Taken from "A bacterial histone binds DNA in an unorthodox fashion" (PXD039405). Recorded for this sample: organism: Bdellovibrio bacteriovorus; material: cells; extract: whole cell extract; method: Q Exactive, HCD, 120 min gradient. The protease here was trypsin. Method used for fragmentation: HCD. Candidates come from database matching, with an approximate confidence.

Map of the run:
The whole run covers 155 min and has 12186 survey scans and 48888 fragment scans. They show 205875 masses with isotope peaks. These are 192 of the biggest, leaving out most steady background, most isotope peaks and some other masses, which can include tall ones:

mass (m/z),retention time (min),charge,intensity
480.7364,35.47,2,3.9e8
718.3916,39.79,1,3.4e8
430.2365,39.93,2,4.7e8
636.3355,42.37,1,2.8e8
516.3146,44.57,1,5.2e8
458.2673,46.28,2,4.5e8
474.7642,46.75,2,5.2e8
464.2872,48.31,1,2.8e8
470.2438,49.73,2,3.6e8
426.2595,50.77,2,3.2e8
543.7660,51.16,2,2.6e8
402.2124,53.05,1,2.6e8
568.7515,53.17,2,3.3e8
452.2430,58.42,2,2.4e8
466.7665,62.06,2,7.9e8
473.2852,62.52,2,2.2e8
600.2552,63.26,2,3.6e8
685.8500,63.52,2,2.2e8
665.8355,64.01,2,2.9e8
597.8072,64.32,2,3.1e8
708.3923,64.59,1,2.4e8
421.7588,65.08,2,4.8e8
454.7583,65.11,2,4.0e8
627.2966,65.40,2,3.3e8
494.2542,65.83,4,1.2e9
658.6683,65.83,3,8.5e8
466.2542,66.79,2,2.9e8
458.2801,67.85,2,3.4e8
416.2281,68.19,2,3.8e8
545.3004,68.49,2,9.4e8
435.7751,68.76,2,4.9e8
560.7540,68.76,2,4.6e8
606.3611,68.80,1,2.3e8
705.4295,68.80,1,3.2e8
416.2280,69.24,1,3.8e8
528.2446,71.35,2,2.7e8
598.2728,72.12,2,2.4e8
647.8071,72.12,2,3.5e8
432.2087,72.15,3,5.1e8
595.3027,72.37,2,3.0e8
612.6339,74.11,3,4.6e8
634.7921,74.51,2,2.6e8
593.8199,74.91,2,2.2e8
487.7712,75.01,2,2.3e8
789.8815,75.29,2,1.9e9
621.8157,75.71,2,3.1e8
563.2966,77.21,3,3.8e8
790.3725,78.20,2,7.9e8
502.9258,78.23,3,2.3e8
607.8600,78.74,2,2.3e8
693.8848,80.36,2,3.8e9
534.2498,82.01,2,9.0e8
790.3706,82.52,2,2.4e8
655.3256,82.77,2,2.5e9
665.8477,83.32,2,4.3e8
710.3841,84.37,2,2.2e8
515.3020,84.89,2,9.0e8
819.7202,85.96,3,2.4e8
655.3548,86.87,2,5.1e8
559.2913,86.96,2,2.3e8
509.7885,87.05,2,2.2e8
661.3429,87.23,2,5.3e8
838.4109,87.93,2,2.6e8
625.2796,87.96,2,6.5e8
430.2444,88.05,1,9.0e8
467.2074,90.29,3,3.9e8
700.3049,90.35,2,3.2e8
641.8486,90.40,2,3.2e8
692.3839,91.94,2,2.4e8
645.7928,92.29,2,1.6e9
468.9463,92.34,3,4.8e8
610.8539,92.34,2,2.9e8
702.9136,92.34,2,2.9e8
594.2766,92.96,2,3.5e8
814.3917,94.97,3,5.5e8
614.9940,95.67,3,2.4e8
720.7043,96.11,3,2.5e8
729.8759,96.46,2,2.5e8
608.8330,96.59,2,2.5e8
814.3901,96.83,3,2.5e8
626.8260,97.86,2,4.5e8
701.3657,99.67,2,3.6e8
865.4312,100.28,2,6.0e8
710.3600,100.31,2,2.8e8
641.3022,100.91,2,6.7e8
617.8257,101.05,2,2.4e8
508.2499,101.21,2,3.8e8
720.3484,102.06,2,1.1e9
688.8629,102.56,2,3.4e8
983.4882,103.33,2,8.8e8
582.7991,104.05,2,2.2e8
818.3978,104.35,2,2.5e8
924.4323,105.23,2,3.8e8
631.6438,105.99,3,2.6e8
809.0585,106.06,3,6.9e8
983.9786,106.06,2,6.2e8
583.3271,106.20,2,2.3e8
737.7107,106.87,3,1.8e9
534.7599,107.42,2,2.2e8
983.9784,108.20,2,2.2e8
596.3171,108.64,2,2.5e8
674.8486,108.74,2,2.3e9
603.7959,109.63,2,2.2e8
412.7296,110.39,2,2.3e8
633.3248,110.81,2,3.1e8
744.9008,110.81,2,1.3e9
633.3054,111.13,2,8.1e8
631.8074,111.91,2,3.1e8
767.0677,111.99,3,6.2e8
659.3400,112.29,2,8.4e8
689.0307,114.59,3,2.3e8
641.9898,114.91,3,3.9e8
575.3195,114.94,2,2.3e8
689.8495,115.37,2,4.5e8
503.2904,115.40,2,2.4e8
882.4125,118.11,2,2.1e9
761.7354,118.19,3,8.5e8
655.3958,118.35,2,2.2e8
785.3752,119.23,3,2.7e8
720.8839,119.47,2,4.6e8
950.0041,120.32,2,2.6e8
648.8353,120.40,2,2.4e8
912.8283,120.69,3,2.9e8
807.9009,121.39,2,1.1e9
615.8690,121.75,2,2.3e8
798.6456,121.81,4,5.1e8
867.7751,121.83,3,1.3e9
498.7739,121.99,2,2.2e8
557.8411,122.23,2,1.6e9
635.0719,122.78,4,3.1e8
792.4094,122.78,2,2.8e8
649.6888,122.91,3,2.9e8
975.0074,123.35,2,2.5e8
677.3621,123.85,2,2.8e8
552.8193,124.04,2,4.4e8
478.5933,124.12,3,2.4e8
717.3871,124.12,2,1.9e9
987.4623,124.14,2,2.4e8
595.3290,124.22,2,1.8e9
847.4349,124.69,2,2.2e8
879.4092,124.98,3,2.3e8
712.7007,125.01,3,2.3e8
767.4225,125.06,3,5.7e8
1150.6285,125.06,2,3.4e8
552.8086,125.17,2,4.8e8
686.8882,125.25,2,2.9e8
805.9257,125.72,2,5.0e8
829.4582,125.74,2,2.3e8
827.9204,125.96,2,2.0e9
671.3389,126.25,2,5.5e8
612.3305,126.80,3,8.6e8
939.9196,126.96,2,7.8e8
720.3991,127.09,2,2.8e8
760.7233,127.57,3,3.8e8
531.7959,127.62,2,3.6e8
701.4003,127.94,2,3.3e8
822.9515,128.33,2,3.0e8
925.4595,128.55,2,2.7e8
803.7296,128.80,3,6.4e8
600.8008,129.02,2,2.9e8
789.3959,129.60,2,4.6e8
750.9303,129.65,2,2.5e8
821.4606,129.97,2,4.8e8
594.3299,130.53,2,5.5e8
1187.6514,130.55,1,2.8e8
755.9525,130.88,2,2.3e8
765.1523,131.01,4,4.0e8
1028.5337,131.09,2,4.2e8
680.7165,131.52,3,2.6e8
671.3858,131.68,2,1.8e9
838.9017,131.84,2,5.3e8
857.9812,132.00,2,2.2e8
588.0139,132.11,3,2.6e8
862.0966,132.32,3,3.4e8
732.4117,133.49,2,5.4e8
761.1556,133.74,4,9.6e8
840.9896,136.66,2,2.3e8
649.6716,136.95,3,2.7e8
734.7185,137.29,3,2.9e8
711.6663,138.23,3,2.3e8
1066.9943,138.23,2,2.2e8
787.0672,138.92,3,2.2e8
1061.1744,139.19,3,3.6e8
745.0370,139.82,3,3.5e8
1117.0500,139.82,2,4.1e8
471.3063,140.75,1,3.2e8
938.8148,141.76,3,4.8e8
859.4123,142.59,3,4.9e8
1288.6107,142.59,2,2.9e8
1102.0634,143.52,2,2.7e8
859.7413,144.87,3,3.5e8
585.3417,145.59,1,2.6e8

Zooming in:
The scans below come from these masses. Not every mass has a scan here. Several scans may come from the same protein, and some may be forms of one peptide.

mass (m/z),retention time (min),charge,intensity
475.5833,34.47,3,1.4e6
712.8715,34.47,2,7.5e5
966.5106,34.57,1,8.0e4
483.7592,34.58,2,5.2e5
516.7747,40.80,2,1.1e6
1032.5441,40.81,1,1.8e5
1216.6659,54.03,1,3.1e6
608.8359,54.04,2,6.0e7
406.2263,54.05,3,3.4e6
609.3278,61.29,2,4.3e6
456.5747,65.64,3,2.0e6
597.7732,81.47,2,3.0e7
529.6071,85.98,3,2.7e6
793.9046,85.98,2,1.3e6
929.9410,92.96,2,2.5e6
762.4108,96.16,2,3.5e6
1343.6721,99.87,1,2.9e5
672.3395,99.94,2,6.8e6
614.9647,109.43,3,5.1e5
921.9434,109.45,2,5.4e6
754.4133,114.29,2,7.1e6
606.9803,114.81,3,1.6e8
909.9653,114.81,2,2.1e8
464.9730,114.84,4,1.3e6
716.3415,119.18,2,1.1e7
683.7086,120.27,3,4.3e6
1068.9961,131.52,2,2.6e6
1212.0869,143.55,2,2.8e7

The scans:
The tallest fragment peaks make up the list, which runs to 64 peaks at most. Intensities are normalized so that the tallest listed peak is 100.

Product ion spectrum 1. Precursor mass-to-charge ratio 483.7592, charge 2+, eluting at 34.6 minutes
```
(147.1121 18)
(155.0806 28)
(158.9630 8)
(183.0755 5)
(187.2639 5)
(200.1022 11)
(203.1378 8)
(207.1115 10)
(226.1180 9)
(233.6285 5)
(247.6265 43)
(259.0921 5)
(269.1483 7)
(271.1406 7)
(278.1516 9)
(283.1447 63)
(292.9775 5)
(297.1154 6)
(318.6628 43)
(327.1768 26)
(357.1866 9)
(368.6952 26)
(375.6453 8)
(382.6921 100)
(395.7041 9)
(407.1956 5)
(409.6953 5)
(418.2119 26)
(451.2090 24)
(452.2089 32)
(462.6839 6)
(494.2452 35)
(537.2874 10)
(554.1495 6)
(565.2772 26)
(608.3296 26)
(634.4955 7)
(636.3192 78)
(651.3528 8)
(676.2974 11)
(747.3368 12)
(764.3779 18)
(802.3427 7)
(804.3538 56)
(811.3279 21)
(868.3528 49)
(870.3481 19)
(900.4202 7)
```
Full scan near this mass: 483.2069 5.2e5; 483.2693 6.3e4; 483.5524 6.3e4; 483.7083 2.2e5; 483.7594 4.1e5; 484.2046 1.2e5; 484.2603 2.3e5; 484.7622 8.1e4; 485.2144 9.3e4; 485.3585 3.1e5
Assigned peaks: 203.1378 (y_2 +AL); 357.1866 (b_3 +RAE); 494.2452 (b_4 +H); 247.6265 (b_4++); 565.2772 (b_5 +A); 283.1447 (b_5++); 636.3192 (b_6 +A); 318.6628 (b_6++); 764.3779 (b_7 +Q); 382.6921 (b_7++); 418.2119 (b_8++ +A); 409.6953 (b_8-NH3++); 537.2874 (a_5); 200.1022 (int AQ); 271.1406 (int AAQ)
Best candidate: RAEHAAQAL (99%)
From: Flagellin (fliC1, Q5W1M9)

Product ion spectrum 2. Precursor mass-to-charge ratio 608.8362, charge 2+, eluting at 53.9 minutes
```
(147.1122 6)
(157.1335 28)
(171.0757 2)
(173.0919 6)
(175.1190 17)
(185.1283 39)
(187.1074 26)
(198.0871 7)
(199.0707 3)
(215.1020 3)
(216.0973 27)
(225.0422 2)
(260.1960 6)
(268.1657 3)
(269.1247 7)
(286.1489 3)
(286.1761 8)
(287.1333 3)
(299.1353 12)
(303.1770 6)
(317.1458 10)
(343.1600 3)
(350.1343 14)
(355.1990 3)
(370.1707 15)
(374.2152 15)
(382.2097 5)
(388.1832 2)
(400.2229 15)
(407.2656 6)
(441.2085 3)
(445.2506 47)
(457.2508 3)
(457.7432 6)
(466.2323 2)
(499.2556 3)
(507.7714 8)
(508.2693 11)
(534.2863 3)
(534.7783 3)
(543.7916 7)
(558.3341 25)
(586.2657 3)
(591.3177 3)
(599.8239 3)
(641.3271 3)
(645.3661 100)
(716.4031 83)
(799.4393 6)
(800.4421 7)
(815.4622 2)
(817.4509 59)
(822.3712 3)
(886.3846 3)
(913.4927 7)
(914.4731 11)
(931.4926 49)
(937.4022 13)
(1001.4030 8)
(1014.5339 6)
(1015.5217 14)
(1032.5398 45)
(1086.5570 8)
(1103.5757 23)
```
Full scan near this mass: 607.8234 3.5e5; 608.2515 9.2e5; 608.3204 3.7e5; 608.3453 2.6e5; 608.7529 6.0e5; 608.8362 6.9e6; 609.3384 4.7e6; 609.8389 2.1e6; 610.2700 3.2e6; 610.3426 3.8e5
Assigned peaks: 175.1190 (y_1 +R); 303.1770 (y_2 +Q); 374.2152 (y_3 +A); 445.2506 (y_4 +A); 558.3341 (y_5 +I); 645.3661 (y_6 +S); 716.4031 (y_7 +A); 817.4509 (y_8 +T); 931.4926 (y_9 +N); 1032.5398 (y_10 +T); 1103.5757 (y_11 +A); 185.1283 (b_2 +IA); 286.1761 (b_3 +T); 286.1489 (y_2-NH3); 799.4393 (y_8-H2O); 914.4731 (y_9-NH3); 1014.5339 (y_10-H2O); 1015.5217 (y_10-NH3); 507.7714 (y_10-H2O++); 1086.5570 (y_11-NH3); 268.1657 (b_3-H2O); 382.2097 (b_4-H2O); 641.3271 (b_7-H2O); 157.1335 (a_2); 599.8239 (parent-H2O++); 173.0919 (int AT); 198.0871 (int TN-H2O); 216.0973 (int TN); 269.1247 (int ATN-H2O); 287.1333 (int ATN); 299.1353 (int TNT-H2O); 317.1458 (int TNT); 388.1832 (int ATNT)
Best candidate: IATNTASIAAQR (99%)
From: Flagellin (fliC1, Q5W1M9)

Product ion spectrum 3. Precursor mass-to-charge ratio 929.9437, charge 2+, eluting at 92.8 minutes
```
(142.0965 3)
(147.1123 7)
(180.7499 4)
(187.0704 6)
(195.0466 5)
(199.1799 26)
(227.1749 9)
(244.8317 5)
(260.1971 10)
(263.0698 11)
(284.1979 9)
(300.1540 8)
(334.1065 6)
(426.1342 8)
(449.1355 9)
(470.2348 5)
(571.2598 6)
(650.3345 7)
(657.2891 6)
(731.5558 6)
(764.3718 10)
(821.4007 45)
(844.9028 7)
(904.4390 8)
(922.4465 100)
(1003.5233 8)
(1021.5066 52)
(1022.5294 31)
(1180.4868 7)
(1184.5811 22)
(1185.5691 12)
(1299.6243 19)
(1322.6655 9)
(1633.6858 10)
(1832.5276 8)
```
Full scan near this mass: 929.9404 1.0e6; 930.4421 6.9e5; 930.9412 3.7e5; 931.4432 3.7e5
Assigned peaks: 147.1123 (y_1 +K); 260.1971 (y_2 +L); 650.3345 (y_6); 764.3718 (y_7 +N); 821.4007 (y_8 +G); 922.4465 (y_9 +T); 1021.5066 (y_10 +V); 1184.5811 (y_11 +Y); 227.1749 (b_2 +LL); 284.1979 (b_3 +G); 904.4390 (y_9-H2O); 657.2891 (b_6-H2O); 199.1799 (a_2); 187.0704 (int GE); 263.0698 (int M[Oxidation]D); 300.1540 (int LGE); 334.1065 (int GEM[Oxidation]); 426.1342 (int M[Oxidation]DY); 449.1355 (int GEM[Oxidation]D)
Best candidate: LLGEM[Oxidation]DYVTGNSSSELK (99%)
From: DUF3299 domain-containing protein (Bd1108, Q6MNX1)

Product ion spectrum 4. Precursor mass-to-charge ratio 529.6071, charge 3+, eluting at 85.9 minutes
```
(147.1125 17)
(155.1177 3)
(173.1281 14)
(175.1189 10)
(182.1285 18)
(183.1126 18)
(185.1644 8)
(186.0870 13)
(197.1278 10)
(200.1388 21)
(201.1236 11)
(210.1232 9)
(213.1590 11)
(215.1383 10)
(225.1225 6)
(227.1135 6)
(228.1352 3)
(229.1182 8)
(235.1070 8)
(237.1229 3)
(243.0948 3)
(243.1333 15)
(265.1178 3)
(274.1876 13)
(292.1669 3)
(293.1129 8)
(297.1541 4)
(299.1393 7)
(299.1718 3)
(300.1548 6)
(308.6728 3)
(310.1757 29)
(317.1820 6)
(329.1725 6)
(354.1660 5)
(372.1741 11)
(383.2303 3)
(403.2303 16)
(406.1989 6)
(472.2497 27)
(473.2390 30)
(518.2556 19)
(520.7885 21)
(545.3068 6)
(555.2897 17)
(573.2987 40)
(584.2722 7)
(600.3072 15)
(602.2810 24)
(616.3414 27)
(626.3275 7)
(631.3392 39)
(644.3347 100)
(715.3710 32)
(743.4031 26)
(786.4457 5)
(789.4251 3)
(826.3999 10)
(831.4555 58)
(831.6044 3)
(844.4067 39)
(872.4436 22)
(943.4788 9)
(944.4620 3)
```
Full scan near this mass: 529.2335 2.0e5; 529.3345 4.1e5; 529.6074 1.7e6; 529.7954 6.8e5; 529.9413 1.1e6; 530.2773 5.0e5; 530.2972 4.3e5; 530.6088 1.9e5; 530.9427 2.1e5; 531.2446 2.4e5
Assigned peaks: 147.1125 (y_1 +K); 310.1757 (y_2 +Y); 473.2390 (y_3 +Y); 237.1229 (y_3++); 602.2810 (y_4 +E); 715.3710 (y_5 +L); 844.4067 (y_6 +E); 943.4788 (y_7 +V); 472.2497 (b_4); 573.2987 (b_5 +T); 644.3347 (b_6 +A); 743.4031 (b_7 +V); 872.4436 (b_8 +E); 292.1669 (y_2-H2O); 584.2722 (y_4-H2O); 826.3999 (y_6-H2O); 227.1135 (b_2-NH3); 555.2897 (b_5-H2O); 626.3275 (b_6-H2O); 545.3068 (a_5); 616.3414 (a_6); 201.1236 (int ID-CO); 215.1383 (int EL-CO); 225.1225 (int EL-H2O); 229.1182 (int ID); 243.1333 (int EL); 265.1178 (int EY-CO); 293.1129 (int EY); 300.1548 (int AVE); 354.1660 (int ELE-H2O); 372.1741 (int ELE); 406.1989 (int LEY)
Best candidate: SRIDTAVELEYYK (99%)
From: Aconitate hydratase (acnA, Q6MIH9)
Probable co-eluting peptide: QVSIIDEVR (2+, m/z 529.80): 175.1189 (y_1); 228.1352 (b_2); 274.1876 (y_2); 403.2303 (y_3); 518.2556 (y_4); 631.3392 (y_5); 831.4555 (y_7)

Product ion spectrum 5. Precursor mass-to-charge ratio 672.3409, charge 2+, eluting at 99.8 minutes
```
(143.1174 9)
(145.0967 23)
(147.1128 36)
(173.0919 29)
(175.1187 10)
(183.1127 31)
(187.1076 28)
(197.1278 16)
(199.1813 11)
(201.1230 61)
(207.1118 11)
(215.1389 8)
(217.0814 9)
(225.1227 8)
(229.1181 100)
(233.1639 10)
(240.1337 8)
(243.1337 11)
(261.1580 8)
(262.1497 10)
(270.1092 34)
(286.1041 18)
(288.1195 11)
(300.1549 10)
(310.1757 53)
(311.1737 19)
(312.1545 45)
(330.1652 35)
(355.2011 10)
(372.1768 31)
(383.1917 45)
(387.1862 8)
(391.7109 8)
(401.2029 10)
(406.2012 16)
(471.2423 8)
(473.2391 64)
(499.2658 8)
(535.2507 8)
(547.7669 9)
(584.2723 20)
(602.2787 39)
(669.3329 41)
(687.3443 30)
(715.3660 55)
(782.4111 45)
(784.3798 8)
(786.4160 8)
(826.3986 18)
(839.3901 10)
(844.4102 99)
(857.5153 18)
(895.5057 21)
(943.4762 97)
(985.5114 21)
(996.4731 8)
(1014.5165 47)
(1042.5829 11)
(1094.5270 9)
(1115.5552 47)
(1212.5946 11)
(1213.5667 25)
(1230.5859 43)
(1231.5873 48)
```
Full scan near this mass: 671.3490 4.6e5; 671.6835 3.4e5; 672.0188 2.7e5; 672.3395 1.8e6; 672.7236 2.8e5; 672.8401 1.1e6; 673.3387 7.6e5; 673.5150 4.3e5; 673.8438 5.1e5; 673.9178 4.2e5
Compared with scan 4, the neutral mass is about 243.13 Da lighter. Recurring here: scan 4's y_1, y_2, y_3, y_4, y_5, y_6 and y_7. Shifted by that mass: scan 4's b_4 to 229.1181 (b_2 here), b_5 to 330.1652 (b_3 here), b_6 to 401.2029 (b_4 here).
Assigned peaks: 147.1128 (y_1 +K); 310.1757 (y_2 +Y); 473.2391 (y_3 +Y); 602.2787 (y_4 +E); 715.3660 (y_5 +L); 844.4102 (y_6 +E); 943.4762 (y_7 +V); 1014.5165 (y_8 +A); 1115.5552 (y_9 +T); 1230.5859 (y_10 +D); 229.1181 (b_2 +ID); 330.1652 (b_3 +T); 401.2029 (b_4 +A); 584.2723 (y_4-H2O); 826.3986 (y_6-H2O); 1213.5667 (y_10-NH3); 312.1545 (b_3-H2O); 383.1917 (b_4-H2O); 201.1230 (a_2); 145.0967 (int TA-CO); 173.0919 (int TA); 215.1389 (int EL-CO); 217.0814 (int DT); 225.1227 (int EL-H2O); 243.1337 (int EL); 270.1092 (int DTA-H2O); 288.1195 (int DTA); 300.1549 (int AVE); 372.1768 (int ELE); 387.1862 (int DTAV); 471.2423 (int VELE); 1231.5873 (y_10 isotope)
Best candidate: IDTAVELEYYK (99%)
From: Aconitate hydratase (acnA, Q6MIH9)

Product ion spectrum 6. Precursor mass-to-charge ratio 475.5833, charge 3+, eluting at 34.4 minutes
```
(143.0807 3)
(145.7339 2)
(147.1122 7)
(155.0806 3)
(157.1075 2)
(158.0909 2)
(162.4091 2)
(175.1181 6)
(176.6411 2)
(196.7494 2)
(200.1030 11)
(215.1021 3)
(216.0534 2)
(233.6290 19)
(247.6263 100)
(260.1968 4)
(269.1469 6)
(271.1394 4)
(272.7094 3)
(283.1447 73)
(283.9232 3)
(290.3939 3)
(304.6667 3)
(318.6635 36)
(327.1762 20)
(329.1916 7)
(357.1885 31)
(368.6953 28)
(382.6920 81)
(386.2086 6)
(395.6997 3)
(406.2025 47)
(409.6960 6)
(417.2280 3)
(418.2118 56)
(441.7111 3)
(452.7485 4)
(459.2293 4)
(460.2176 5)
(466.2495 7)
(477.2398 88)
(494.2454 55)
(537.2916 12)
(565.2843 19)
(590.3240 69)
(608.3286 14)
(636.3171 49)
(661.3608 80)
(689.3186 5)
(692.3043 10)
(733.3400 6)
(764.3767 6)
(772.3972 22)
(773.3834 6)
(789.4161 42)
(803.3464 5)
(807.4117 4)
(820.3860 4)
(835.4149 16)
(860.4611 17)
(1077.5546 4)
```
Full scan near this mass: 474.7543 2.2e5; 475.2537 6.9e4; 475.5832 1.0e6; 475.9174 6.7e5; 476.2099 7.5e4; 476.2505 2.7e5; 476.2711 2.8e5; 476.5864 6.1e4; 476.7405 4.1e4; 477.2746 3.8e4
Compared with scan 1, this peptide measures about 458.22 Da heavier. The peaks in common include scan 1's b_4++, b_5, b_5++, b_6, b_6++, b_7, b_7++ and b_8++. Moved by the same mass: scan 1's y_2 to 661.3608 (y_7 here).
Assigned peaks: 175.1181 (y_1 +R); 406.2025 (y_4 +SGS); 477.2398 (y_5 +A); 590.3240 (y_6 +L); 661.3608 (y_7 +A); 789.4161 (y_8 +Q); 860.4611 (y_9 +A); 466.2495 (y_10++ +A); 357.1885 (b_3 +RAE); 494.2454 (b_4 +H); 247.6263 (b_4++); 565.2843 (b_5 +A); 283.1447 (b_5++); 636.3171 (b_6 +A); 318.6635 (b_6++); 764.3767 (b_7 +Q); 382.6920 (b_7++); 835.4149 (b_8 +A); 418.2118 (b_8++); 157.1075 (y_1-H2O); 158.0909 (y_1-NH3); 459.2293 (y_5-H2O); 460.2176 (y_5-NH3); 772.3972 (y_8-NH3); 386.2086 (y_8-H2O++); 409.6960 (b_8-NH3++); 329.1916 (a_3); 537.2916 (a_5); 608.3286 (a_6); 143.0807 (int AA); 200.1030 (int AQ); 271.1394 (int AAQ)
Best candidate: RAEHAAQALASGSR (99%)
From: Flagellin (fliC1, Q5W1M9)

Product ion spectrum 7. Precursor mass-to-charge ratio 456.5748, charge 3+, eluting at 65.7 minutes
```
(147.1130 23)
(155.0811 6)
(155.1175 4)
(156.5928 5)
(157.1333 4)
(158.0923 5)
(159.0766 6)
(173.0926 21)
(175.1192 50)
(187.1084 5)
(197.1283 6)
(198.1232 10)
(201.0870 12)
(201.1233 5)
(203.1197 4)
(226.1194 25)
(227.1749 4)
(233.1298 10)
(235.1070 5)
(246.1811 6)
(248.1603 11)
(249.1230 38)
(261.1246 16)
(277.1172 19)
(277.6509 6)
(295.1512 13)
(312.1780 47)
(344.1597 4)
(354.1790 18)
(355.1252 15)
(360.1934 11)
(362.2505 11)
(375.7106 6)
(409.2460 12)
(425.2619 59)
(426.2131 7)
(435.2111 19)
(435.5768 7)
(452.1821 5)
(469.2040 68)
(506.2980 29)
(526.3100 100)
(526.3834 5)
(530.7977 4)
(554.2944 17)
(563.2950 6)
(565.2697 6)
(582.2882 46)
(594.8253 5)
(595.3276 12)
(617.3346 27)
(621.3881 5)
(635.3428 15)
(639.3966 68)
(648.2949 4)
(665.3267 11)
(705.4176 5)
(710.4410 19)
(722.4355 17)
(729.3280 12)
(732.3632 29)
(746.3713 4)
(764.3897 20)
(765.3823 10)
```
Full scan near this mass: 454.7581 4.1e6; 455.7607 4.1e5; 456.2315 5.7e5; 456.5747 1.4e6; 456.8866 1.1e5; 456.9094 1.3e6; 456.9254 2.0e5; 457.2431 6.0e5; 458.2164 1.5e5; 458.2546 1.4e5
Assigned peaks: 175.1192 (y_1 +R); 312.1780 (y_2 +H); 156.5928 (y_2++); 425.2619 (y_3 +I); 526.3100 (y_4 +T); 639.3966 (y_5 +L); 226.1194 (b_2 +PQ); 354.1790 (b_3 +Q); 469.2040 (b_4 +D); 582.2882 (b_5 +L); 729.3280 (b_6 +M[Oxidation]); 158.0923 (y_1-NH3); 295.1512 (y_2-NH3); 621.3881 (y_5-H2O); 722.4355 (y_6-CH4SO); 563.2950 (y_9-NH3++); 452.1821 (b_4-NH3); 565.2697 (b_5-NH3); 665.3267 (b_6-CH4SO); 198.1232 (a_2); 554.2944 (a_5)
Best candidate: PQQDLM[Oxidation]LTIHR (99%)
From: Aconitate hydratase (acnA, Q6MIH9)

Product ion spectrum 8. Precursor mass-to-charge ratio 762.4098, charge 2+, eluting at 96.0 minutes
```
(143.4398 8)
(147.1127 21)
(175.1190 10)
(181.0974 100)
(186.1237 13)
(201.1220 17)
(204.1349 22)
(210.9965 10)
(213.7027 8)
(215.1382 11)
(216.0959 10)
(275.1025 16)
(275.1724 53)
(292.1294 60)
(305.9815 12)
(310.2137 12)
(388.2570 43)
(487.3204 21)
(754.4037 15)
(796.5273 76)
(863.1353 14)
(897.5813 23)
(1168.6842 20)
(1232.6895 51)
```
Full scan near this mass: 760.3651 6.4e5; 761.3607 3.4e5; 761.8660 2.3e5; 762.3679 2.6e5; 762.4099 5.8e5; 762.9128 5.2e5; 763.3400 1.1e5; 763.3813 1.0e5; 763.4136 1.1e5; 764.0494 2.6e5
Assigned peaks: 147.1127 (y_1 +K); 204.1349 (y_2 +G); 275.1724 (y_3 +A); 388.2570 (y_4 +I); 487.3204 (y_5 +V); 796.5273 (y_8 +PLV); 897.5813 (y_9 +T); 1232.6895 (y_12 +STM[Oxidation]); 292.1294 (b_2 +YQ); 186.1237 (y_2-H2O); 275.1025 (b_2-NH3); 216.0959 (int QS); 310.2137 (int PLV)
Best candidate: YQSTM[Oxidation]TPLVVIAGK (99%)
From: Aconitate hydratase (acnA, Q6MIH9)

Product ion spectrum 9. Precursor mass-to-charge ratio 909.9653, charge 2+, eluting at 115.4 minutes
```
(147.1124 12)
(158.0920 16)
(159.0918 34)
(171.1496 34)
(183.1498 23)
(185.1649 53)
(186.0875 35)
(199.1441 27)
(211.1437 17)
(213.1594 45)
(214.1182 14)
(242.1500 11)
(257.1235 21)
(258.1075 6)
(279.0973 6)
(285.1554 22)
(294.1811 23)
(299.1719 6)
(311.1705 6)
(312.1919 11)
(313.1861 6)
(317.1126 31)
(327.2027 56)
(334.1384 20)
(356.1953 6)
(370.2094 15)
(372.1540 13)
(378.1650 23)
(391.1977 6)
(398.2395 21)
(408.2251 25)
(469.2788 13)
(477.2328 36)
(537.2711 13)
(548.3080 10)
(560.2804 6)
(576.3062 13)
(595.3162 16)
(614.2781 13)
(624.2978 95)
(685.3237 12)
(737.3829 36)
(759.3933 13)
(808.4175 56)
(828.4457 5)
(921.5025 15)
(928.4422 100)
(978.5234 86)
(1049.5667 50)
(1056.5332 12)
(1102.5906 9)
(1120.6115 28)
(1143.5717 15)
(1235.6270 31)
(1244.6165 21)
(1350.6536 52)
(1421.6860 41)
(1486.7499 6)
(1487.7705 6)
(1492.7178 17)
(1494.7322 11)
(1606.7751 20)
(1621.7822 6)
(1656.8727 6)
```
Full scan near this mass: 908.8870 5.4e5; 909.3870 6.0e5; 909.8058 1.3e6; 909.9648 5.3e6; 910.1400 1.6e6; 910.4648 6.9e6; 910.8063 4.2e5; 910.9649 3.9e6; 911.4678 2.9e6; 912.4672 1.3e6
Assigned peaks: 147.1124 (y_1 +K); 294.1811 (y_2 +F); 408.2251 (y_3 +N); 537.2711 (y_4 +E); 624.2978 (y_5 +S); 737.3829 (y_6 +I); 808.4175 (y_7 +A); 921.5025 (y_8 +L); 978.5234 (y_9 +G); 1049.5667 (y_10 +A); 1120.6115 (y_11 +A); 1235.6270 (y_12 +D); 1350.6536 (y_13 +D); 1421.6860 (y_14 +A); 1492.7178 (y_15 +A); 1606.7751 (y_16 +N); 213.1594 (b_2 +IV); 327.2027 (b_3 +N); 398.2395 (b_4 +A); 469.2788 (b_5 +A); 391.1977 (y_3-NH3); 1102.5906 (y_11-H2O); 185.1649 (a_2); 158.0920 (int NA-CO); 186.0875 (int NA); 214.1182 (int VN); 242.1500 (int AGL); 257.1235 (int NAA); 258.1075 (int AAD); 285.1554 (int VNA); 313.1861 (int AAGL); 356.1953 (int VNAA); 372.1540 (int NAAD)
Best candidate: IVNAADDAAGLAISENFK (99%)
From: Flagellin (fliC1, Q5W1M9)

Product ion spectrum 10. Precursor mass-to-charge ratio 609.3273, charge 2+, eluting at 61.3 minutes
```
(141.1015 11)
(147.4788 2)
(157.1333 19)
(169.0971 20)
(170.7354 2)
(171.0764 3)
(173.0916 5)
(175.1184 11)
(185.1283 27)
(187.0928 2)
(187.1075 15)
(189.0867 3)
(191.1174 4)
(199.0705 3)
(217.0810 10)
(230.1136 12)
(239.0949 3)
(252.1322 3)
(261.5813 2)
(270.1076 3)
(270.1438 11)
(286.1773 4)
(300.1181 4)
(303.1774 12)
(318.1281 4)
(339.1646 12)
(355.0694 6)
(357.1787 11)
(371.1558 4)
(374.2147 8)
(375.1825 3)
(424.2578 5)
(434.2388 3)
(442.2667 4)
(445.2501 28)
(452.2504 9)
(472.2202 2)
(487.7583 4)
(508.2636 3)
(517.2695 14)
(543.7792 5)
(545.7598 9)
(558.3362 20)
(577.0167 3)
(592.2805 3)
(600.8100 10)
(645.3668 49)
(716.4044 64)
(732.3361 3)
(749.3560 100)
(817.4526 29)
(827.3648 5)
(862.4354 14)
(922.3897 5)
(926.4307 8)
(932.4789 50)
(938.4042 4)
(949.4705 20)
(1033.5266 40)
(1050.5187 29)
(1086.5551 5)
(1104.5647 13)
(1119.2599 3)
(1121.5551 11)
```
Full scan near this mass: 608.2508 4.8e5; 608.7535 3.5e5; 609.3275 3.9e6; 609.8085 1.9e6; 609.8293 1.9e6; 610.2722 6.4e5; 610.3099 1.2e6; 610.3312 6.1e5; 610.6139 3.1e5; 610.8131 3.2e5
Relative to scan 2, the neutral mass is about 0.98 Da heavier. The peaks in common include scan 2's y_1, y_2, y_3, y_4, y_5, y_6, y_7 and y_8. Moved by the same mass: that scan's y_9 to 932.4789, y_10 to 1033.5266, y_11 to 1104.5647.
Assigned peaks: 175.1184 (y_1 +R); 303.1774 (y_2 +Q); 374.2147 (y_3 +A); 445.2501 (y_4 +A); 558.3362 (y_5 +I); 645.3668 (y_6 +S); 716.4044 (y_7 +A); 817.4526 (y_8 +T); 932.4789 (y_9 +N[Deamidated]); 1033.5266 (y_10 +T); 517.2695 (y_10++); 1104.5647 (y_11 +A); 185.1283 (b_2 +IA); 286.1773 (b_3 +T); 508.2636 (y_10-H2O++); 1086.5551 (y_11-H2O); 543.7792 (y_11-H2O++); 157.1333 (a_2); 600.8100 (parent-NH3++); 173.0916 (int AT); 189.0867 (int TN[Deamidated]-CO); 199.0705 (int TN[Deamidated]-H2O); 217.0810 (int TN[Deamidated]); 300.1181 (int TN[Deamidated]T-H2O); 318.1281 (int TN[Deamidated]T)
Best candidate: IATN[Deamidated]TASIAAQR (99%)
From: Flagellin (fliC1, Q5W1M9)

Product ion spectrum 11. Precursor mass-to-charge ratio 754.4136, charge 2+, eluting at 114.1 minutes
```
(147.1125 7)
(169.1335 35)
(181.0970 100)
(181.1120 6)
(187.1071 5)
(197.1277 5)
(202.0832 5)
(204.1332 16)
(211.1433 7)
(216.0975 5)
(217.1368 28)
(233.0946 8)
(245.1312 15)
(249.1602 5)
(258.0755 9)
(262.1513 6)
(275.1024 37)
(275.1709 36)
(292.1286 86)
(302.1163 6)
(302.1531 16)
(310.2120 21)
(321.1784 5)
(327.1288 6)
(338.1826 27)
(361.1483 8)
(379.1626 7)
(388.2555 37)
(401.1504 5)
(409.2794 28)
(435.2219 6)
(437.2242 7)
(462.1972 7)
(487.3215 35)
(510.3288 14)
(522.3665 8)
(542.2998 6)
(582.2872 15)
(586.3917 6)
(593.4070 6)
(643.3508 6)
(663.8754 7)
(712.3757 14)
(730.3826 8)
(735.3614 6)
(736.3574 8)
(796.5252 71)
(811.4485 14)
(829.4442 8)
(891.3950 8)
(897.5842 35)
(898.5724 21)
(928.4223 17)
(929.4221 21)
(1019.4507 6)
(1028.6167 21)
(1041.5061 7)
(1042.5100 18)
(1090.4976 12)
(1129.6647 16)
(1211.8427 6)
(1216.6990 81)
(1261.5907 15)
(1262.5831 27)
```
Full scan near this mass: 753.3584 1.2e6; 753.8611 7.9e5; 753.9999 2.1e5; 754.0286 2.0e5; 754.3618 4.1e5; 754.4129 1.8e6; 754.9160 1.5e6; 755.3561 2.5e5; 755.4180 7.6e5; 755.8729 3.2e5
Compared with scan 8, this peptide measures about 15.99 Da lighter. The peaks in common include scan 8's b_2, y_1, y_2, y_3, y_4, y_5, y_8 and y_9. Moved by the same mass: scan 8's y_12 to 1216.6990.
Assigned peaks: 147.1125 (y_1 +K); 204.1332 (y_2 +G); 275.1709 (y_3 +A); 388.2555 (y_4 +I); 487.3215 (y_5 +V); 586.3917 (y_6 +V); 796.5252 (y_8 +PL); 897.5842 (y_9 +T); 1028.6167 (y_10 +M); 1129.6647 (y_11 +T); 1216.6990 (y_12 +S); 292.1286 (b_2 +YQ); 379.1626 (b_3 +S); 187.1071 (y_2-NH3); 663.8754 (y_13-H2O++); 275.1024 (b_2-NH3); 361.1483 (b_3-H2O); 462.1972 (b_4-H2O); 211.1433 (int PL); 216.0975 (int QS); 233.0946 (int TM); 310.2120 (int PLV); 409.2794 (int PLVV); 522.3665 (int PLVVI)
Best candidate: YQSTMTPLVVIAGK (99%)
From: Aconitate hydratase (acnA, Q6MIH9)
Probable co-eluting peptide: LMGYINMTFNSSK (2+, m/z 753.36): 245.1312 (b_2); 302.1531 (b_3); 321.1784 (y_3); 435.2219 (y_4); 582.2872 (y_5); 928.4223 (y_8); 1041.5061 (y_9); 1261.5907 (y_11)

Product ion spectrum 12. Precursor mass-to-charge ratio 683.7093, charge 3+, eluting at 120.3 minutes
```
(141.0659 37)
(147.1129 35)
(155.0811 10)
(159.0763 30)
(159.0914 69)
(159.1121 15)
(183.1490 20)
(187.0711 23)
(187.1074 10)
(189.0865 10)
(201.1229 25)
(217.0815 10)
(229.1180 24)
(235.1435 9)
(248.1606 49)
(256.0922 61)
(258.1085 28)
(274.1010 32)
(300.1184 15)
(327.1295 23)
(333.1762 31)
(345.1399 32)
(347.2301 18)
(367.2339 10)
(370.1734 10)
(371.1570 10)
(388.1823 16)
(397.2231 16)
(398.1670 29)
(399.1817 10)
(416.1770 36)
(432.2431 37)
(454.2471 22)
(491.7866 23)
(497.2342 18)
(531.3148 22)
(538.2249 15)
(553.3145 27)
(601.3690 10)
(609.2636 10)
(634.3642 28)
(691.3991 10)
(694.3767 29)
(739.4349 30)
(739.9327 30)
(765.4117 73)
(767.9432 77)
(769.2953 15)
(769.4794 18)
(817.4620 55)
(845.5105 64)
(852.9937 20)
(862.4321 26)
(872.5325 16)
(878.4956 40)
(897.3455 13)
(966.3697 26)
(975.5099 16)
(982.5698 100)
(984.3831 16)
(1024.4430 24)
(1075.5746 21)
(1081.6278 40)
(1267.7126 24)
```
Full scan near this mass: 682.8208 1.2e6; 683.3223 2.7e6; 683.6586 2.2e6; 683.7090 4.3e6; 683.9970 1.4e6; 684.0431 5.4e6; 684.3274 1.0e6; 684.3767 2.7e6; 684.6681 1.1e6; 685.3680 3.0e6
Assigned peaks: 147.1129 (y_1 +K); 248.1606 (y_2 +T); 347.2301 (y_3 +V); 845.5105 (y_8); 982.5698 (y_9 +H); 491.7866 (y_9++); 1081.6278 (y_10 +V); 1267.7126 (y_11 +W); 634.3642 (y_11++); 739.4349 (y_13++ +PI); 767.9432 (y_14++ +G); 852.9937 (y_16++ +AV); 159.0763 (b_2 +GT); 274.1010 (b_3 +D); 345.1399 (b_4 +A); 416.1770 (b_5 +A); 141.0659 (b_2-H2O); 256.0922 (b_3-H2O); 327.1295 (b_4-H2O); 398.1670 (b_5-H2O); 497.2342 (b_6-H2O); 388.1823 (a_5); 155.0811 (int GP); 187.0711 (int DA); 189.0865 (int TD-CO); 201.1229 (int VT); 217.0815 (int TD); 258.1085 (int DAA); 367.2339 (int VGPI); 397.2231 (int PIW); 454.2471 (int GPIW); 159.0914 (imm W); 739.9327 (y_13++ isotope)
Best candidate: GTDAAVGPIWVHGTLNLVTK (99%)
From: DUF3299 domain-containing protein (Bd1108, Q6MNX1)

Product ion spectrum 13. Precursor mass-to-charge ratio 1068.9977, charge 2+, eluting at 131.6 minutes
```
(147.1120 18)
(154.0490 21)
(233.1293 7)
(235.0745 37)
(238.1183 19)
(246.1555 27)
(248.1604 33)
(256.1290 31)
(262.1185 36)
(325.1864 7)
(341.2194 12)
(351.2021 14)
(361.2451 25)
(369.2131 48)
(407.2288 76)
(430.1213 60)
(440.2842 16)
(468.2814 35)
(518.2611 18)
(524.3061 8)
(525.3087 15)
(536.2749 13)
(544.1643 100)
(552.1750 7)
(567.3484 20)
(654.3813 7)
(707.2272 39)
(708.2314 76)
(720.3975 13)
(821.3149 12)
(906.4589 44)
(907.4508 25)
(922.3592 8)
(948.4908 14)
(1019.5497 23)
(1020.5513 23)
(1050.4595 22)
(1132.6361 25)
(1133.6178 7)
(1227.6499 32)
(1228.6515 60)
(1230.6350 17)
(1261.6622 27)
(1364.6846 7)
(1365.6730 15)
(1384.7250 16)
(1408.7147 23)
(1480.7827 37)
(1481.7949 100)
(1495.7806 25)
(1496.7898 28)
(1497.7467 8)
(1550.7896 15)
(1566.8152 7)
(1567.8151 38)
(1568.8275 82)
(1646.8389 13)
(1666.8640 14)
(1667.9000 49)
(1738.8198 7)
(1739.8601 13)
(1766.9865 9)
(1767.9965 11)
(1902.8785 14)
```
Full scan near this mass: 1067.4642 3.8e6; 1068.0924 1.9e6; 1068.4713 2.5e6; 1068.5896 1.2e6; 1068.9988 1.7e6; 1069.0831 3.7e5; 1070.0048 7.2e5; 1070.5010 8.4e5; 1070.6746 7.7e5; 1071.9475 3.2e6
Assigned peaks: 147.1120 (y_1 +K); 407.2288 (y_3 +PY); 536.2749 (y_4 +E); 720.3975 (y_6 +AI); 906.4589 (y_8 +GE); 1019.5497 (y_9 +I); 1132.6361 (y_10 +L); 1261.6622 (y_11 +E); 1408.7147 (y_12 +F); 1495.7806 (y_13 +S); 1566.8152 (y_14 +A); 1738.8198 (y_16 +GD); 235.0745 (b_2 +SM[Oxidation]); 518.2611 (y_4-H2O); 552.1750 (b_5-H2O); 1020.5513 (y_9 isotope); 1496.7898 (y_13 isotope); 1567.8151 (y_14 isotope)
Best candidate: SM[Oxidation]YGDASFELIGEAIEPYK isolated at M+1 (99%)
From: DUF3299 domain-containing protein (Bd1108, Q6MNX1)

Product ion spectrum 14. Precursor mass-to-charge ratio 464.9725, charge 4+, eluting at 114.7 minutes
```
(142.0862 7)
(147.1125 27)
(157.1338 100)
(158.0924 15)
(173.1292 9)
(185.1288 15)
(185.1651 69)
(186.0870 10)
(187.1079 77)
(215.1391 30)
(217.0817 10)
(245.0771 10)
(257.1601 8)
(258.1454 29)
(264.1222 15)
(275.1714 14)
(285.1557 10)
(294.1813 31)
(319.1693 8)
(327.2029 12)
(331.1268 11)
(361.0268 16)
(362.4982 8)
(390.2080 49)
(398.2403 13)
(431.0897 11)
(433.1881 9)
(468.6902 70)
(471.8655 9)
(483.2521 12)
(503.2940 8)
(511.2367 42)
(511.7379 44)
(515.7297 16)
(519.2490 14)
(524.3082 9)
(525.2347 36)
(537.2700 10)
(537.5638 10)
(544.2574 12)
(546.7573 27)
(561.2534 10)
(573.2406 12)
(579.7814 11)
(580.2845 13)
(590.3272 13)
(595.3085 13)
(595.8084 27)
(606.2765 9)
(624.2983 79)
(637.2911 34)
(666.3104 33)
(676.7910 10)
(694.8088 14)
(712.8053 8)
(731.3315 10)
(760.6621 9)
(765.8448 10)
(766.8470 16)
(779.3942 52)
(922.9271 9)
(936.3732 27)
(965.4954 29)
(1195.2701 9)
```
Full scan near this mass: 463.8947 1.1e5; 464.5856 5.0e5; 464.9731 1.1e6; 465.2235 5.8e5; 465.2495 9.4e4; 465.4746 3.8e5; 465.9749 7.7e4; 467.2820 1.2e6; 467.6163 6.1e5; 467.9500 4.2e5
Assigned peaks: no assignments
Best candidate: no peptide assigned

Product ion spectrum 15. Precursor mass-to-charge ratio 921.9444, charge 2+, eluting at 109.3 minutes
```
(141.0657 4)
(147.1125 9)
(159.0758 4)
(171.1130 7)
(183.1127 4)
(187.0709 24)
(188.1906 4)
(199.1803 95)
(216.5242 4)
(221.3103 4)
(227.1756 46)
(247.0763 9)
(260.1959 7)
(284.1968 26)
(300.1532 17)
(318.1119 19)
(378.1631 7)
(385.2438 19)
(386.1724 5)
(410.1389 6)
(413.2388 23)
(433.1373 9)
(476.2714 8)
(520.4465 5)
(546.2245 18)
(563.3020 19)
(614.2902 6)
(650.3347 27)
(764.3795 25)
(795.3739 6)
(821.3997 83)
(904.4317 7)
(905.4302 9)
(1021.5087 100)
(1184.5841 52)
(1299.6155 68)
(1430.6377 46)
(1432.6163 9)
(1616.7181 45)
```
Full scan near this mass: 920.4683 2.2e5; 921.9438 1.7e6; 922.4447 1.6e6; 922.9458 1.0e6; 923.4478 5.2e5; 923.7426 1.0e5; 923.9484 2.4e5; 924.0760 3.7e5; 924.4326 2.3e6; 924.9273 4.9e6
Against scan 3, this peptide measures about 16.00 Da lighter. Recurring here: that scan's b_3, y_1, y_2, y_6, y_7, y_8, y_10 and y_11.
Assigned peaks: 147.1125 (y_1 +K); 260.1959 (y_2 +L); 476.2714 (y_4 +SE); 563.3020 (y_5 +S); 650.3347 (y_6 +S); 764.3795 (y_7 +N); 821.3997 (y_8 +G); 1021.5087 (y_10 +VT); 1184.5841 (y_11 +Y); 1299.6155 (y_12 +D); 1430.6377 (y_13 +M); 1616.7181 (y_15 +GE); 227.1756 (b_2 +LL); 284.1968 (b_3 +G); 413.2388 (b_4 +E); 904.4317 (y_9-H2O); 905.4302 (y_9-NH3); 199.1803 (a_2); 385.2438 (a_4); 141.0657 (int TG-H2O); 159.0758 (int TG); 171.1130 (int LG); 187.0709 (int GE); 247.0763 (int MD); 300.1532 (int LGE); 318.1119 (int GEM); 378.1631 (int DYV); 410.1389 (int MDY); 433.1373 (int GEMD)
Best candidate: LLGEMDYVTGNSSSELK (99%)
From: DUF3299 domain-containing protein (Bd1108, Q6MNX1)

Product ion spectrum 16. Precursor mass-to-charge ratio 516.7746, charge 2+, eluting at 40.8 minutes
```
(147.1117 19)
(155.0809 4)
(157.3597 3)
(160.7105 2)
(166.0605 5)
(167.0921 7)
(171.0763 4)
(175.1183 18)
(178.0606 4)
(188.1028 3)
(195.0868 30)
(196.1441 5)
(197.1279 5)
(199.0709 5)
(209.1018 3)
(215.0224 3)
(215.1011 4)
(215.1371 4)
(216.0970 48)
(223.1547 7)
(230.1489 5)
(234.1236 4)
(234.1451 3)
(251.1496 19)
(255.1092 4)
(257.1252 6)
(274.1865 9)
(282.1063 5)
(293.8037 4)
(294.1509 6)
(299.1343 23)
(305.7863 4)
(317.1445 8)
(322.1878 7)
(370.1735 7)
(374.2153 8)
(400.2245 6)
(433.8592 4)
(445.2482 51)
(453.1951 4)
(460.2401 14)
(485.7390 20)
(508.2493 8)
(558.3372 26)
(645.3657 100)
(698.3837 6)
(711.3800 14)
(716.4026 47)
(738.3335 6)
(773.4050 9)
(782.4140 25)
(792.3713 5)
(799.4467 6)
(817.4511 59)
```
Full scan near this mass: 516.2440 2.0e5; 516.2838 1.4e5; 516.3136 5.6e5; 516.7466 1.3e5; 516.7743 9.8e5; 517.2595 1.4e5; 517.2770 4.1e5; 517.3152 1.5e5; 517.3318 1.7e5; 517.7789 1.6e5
Against scan 2, the neutral mass is about 184.12 Da lighter. The peaks in common include scan 2's y_1, y_3, y_4, y_5, y_6, y_7 and y_8.
Assigned peaks: 175.1183 (y_1 +R); 374.2153 (y_3 +AQ); 445.2482 (y_4 +A); 558.3372 (y_5 +I); 645.3657 (y_6 +S); 716.4026 (y_7 +A); 817.4511 (y_8 +T); 216.0970 (b_2 +TN); 317.1445 (b_3 +T); 799.4467 (y_8-H2O); 400.2245 (y_8-H2O++); 199.0709 (b_2-NH3); 299.1343 (b_3-H2O); 370.1735 (b_4-H2O); 188.1028 (a_2)
Best candidate: TNTASIAAQR (99%)
From: Flagellin (fliC1, Q5W1M9)

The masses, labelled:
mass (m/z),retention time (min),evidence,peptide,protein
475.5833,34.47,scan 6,RAEHAAQALASGSR,fliC1
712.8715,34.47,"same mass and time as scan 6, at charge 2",RAEHAAQALASGSR,fliC1
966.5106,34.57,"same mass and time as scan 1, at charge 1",RAEHAAQAL,fliC1
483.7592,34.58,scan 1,RAEHAAQAL,fliC1
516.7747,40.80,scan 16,TNTASIAAQR,fliC1
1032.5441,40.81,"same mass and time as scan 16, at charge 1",TNTASIAAQR,fliC1
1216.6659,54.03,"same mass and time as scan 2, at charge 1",IATNTASIAAQR,fliC1
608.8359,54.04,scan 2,IATNTASIAAQR,fliC1
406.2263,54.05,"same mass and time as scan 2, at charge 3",IATNTASIAAQR,fliC1
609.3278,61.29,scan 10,IATN[Deamidated]TASIAAQR,fliC1
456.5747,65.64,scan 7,PQQDLM[Oxidation]LTIHR,acnA
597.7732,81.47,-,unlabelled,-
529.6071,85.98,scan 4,SRIDTAVELEYYK,acnA
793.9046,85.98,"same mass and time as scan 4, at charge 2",SRIDTAVELEYYK,acnA
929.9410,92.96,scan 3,LLGEM[Oxidation]DYVTGNSSSELK,DUF3299 domain-containing protein (Q6MNX1)
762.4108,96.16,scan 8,YQSTM[Oxidation]TPLVVIAGK,acnA
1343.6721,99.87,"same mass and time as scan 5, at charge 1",IDTAVELEYYK,acnA
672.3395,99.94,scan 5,IDTAVELEYYK,acnA
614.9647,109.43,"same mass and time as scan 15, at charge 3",LLGEMDYVTGNSSSELK,DUF3299 domain-containing protein (Q6MNX1)
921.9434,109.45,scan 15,LLGEMDYVTGNSSSELK,DUF3299 domain-containing protein (Q6MNX1)
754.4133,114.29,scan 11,YQSTMTPLVVIAGK,acnA
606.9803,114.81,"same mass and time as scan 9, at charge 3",IVNAADDAAGLAISENFK,fliC1
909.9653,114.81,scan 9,IVNAADDAAGLAISENFK,fliC1
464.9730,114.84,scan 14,unlabelled,-
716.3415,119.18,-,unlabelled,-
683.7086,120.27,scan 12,GTDAAVGPIWVHGTLNLVTK,DUF3299 domain-containing protein (Q6MNX1)
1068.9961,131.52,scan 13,SM[Oxidation]YGDASFELIGEAIEPYK isolated at M+1,DUF3299 domain-containing protein (Q6MNX1)
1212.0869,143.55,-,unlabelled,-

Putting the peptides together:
- Scans 1, 2, 6, 9, 10 and 16: 5 peptides of Flagellin (fliC1, Q5W1M9). These scans cover residues 5-16 and 24-55 of its 274 residues.
- Scans 3, 12, 13 and 15: 3 peptides of DUF3299 domain-containing protein (Bd1108, Q6MNX1). These scans cover residues 28-44, 98-117 and 119-137 of its 137 residues.
- Scans 4, 5, 7, 8 and 11: 4 peptides of Aconitate hydratase (acnA, Q6MIH9). These scans cover residues 760-773, 847-857 and 869-881 of its 894 residues.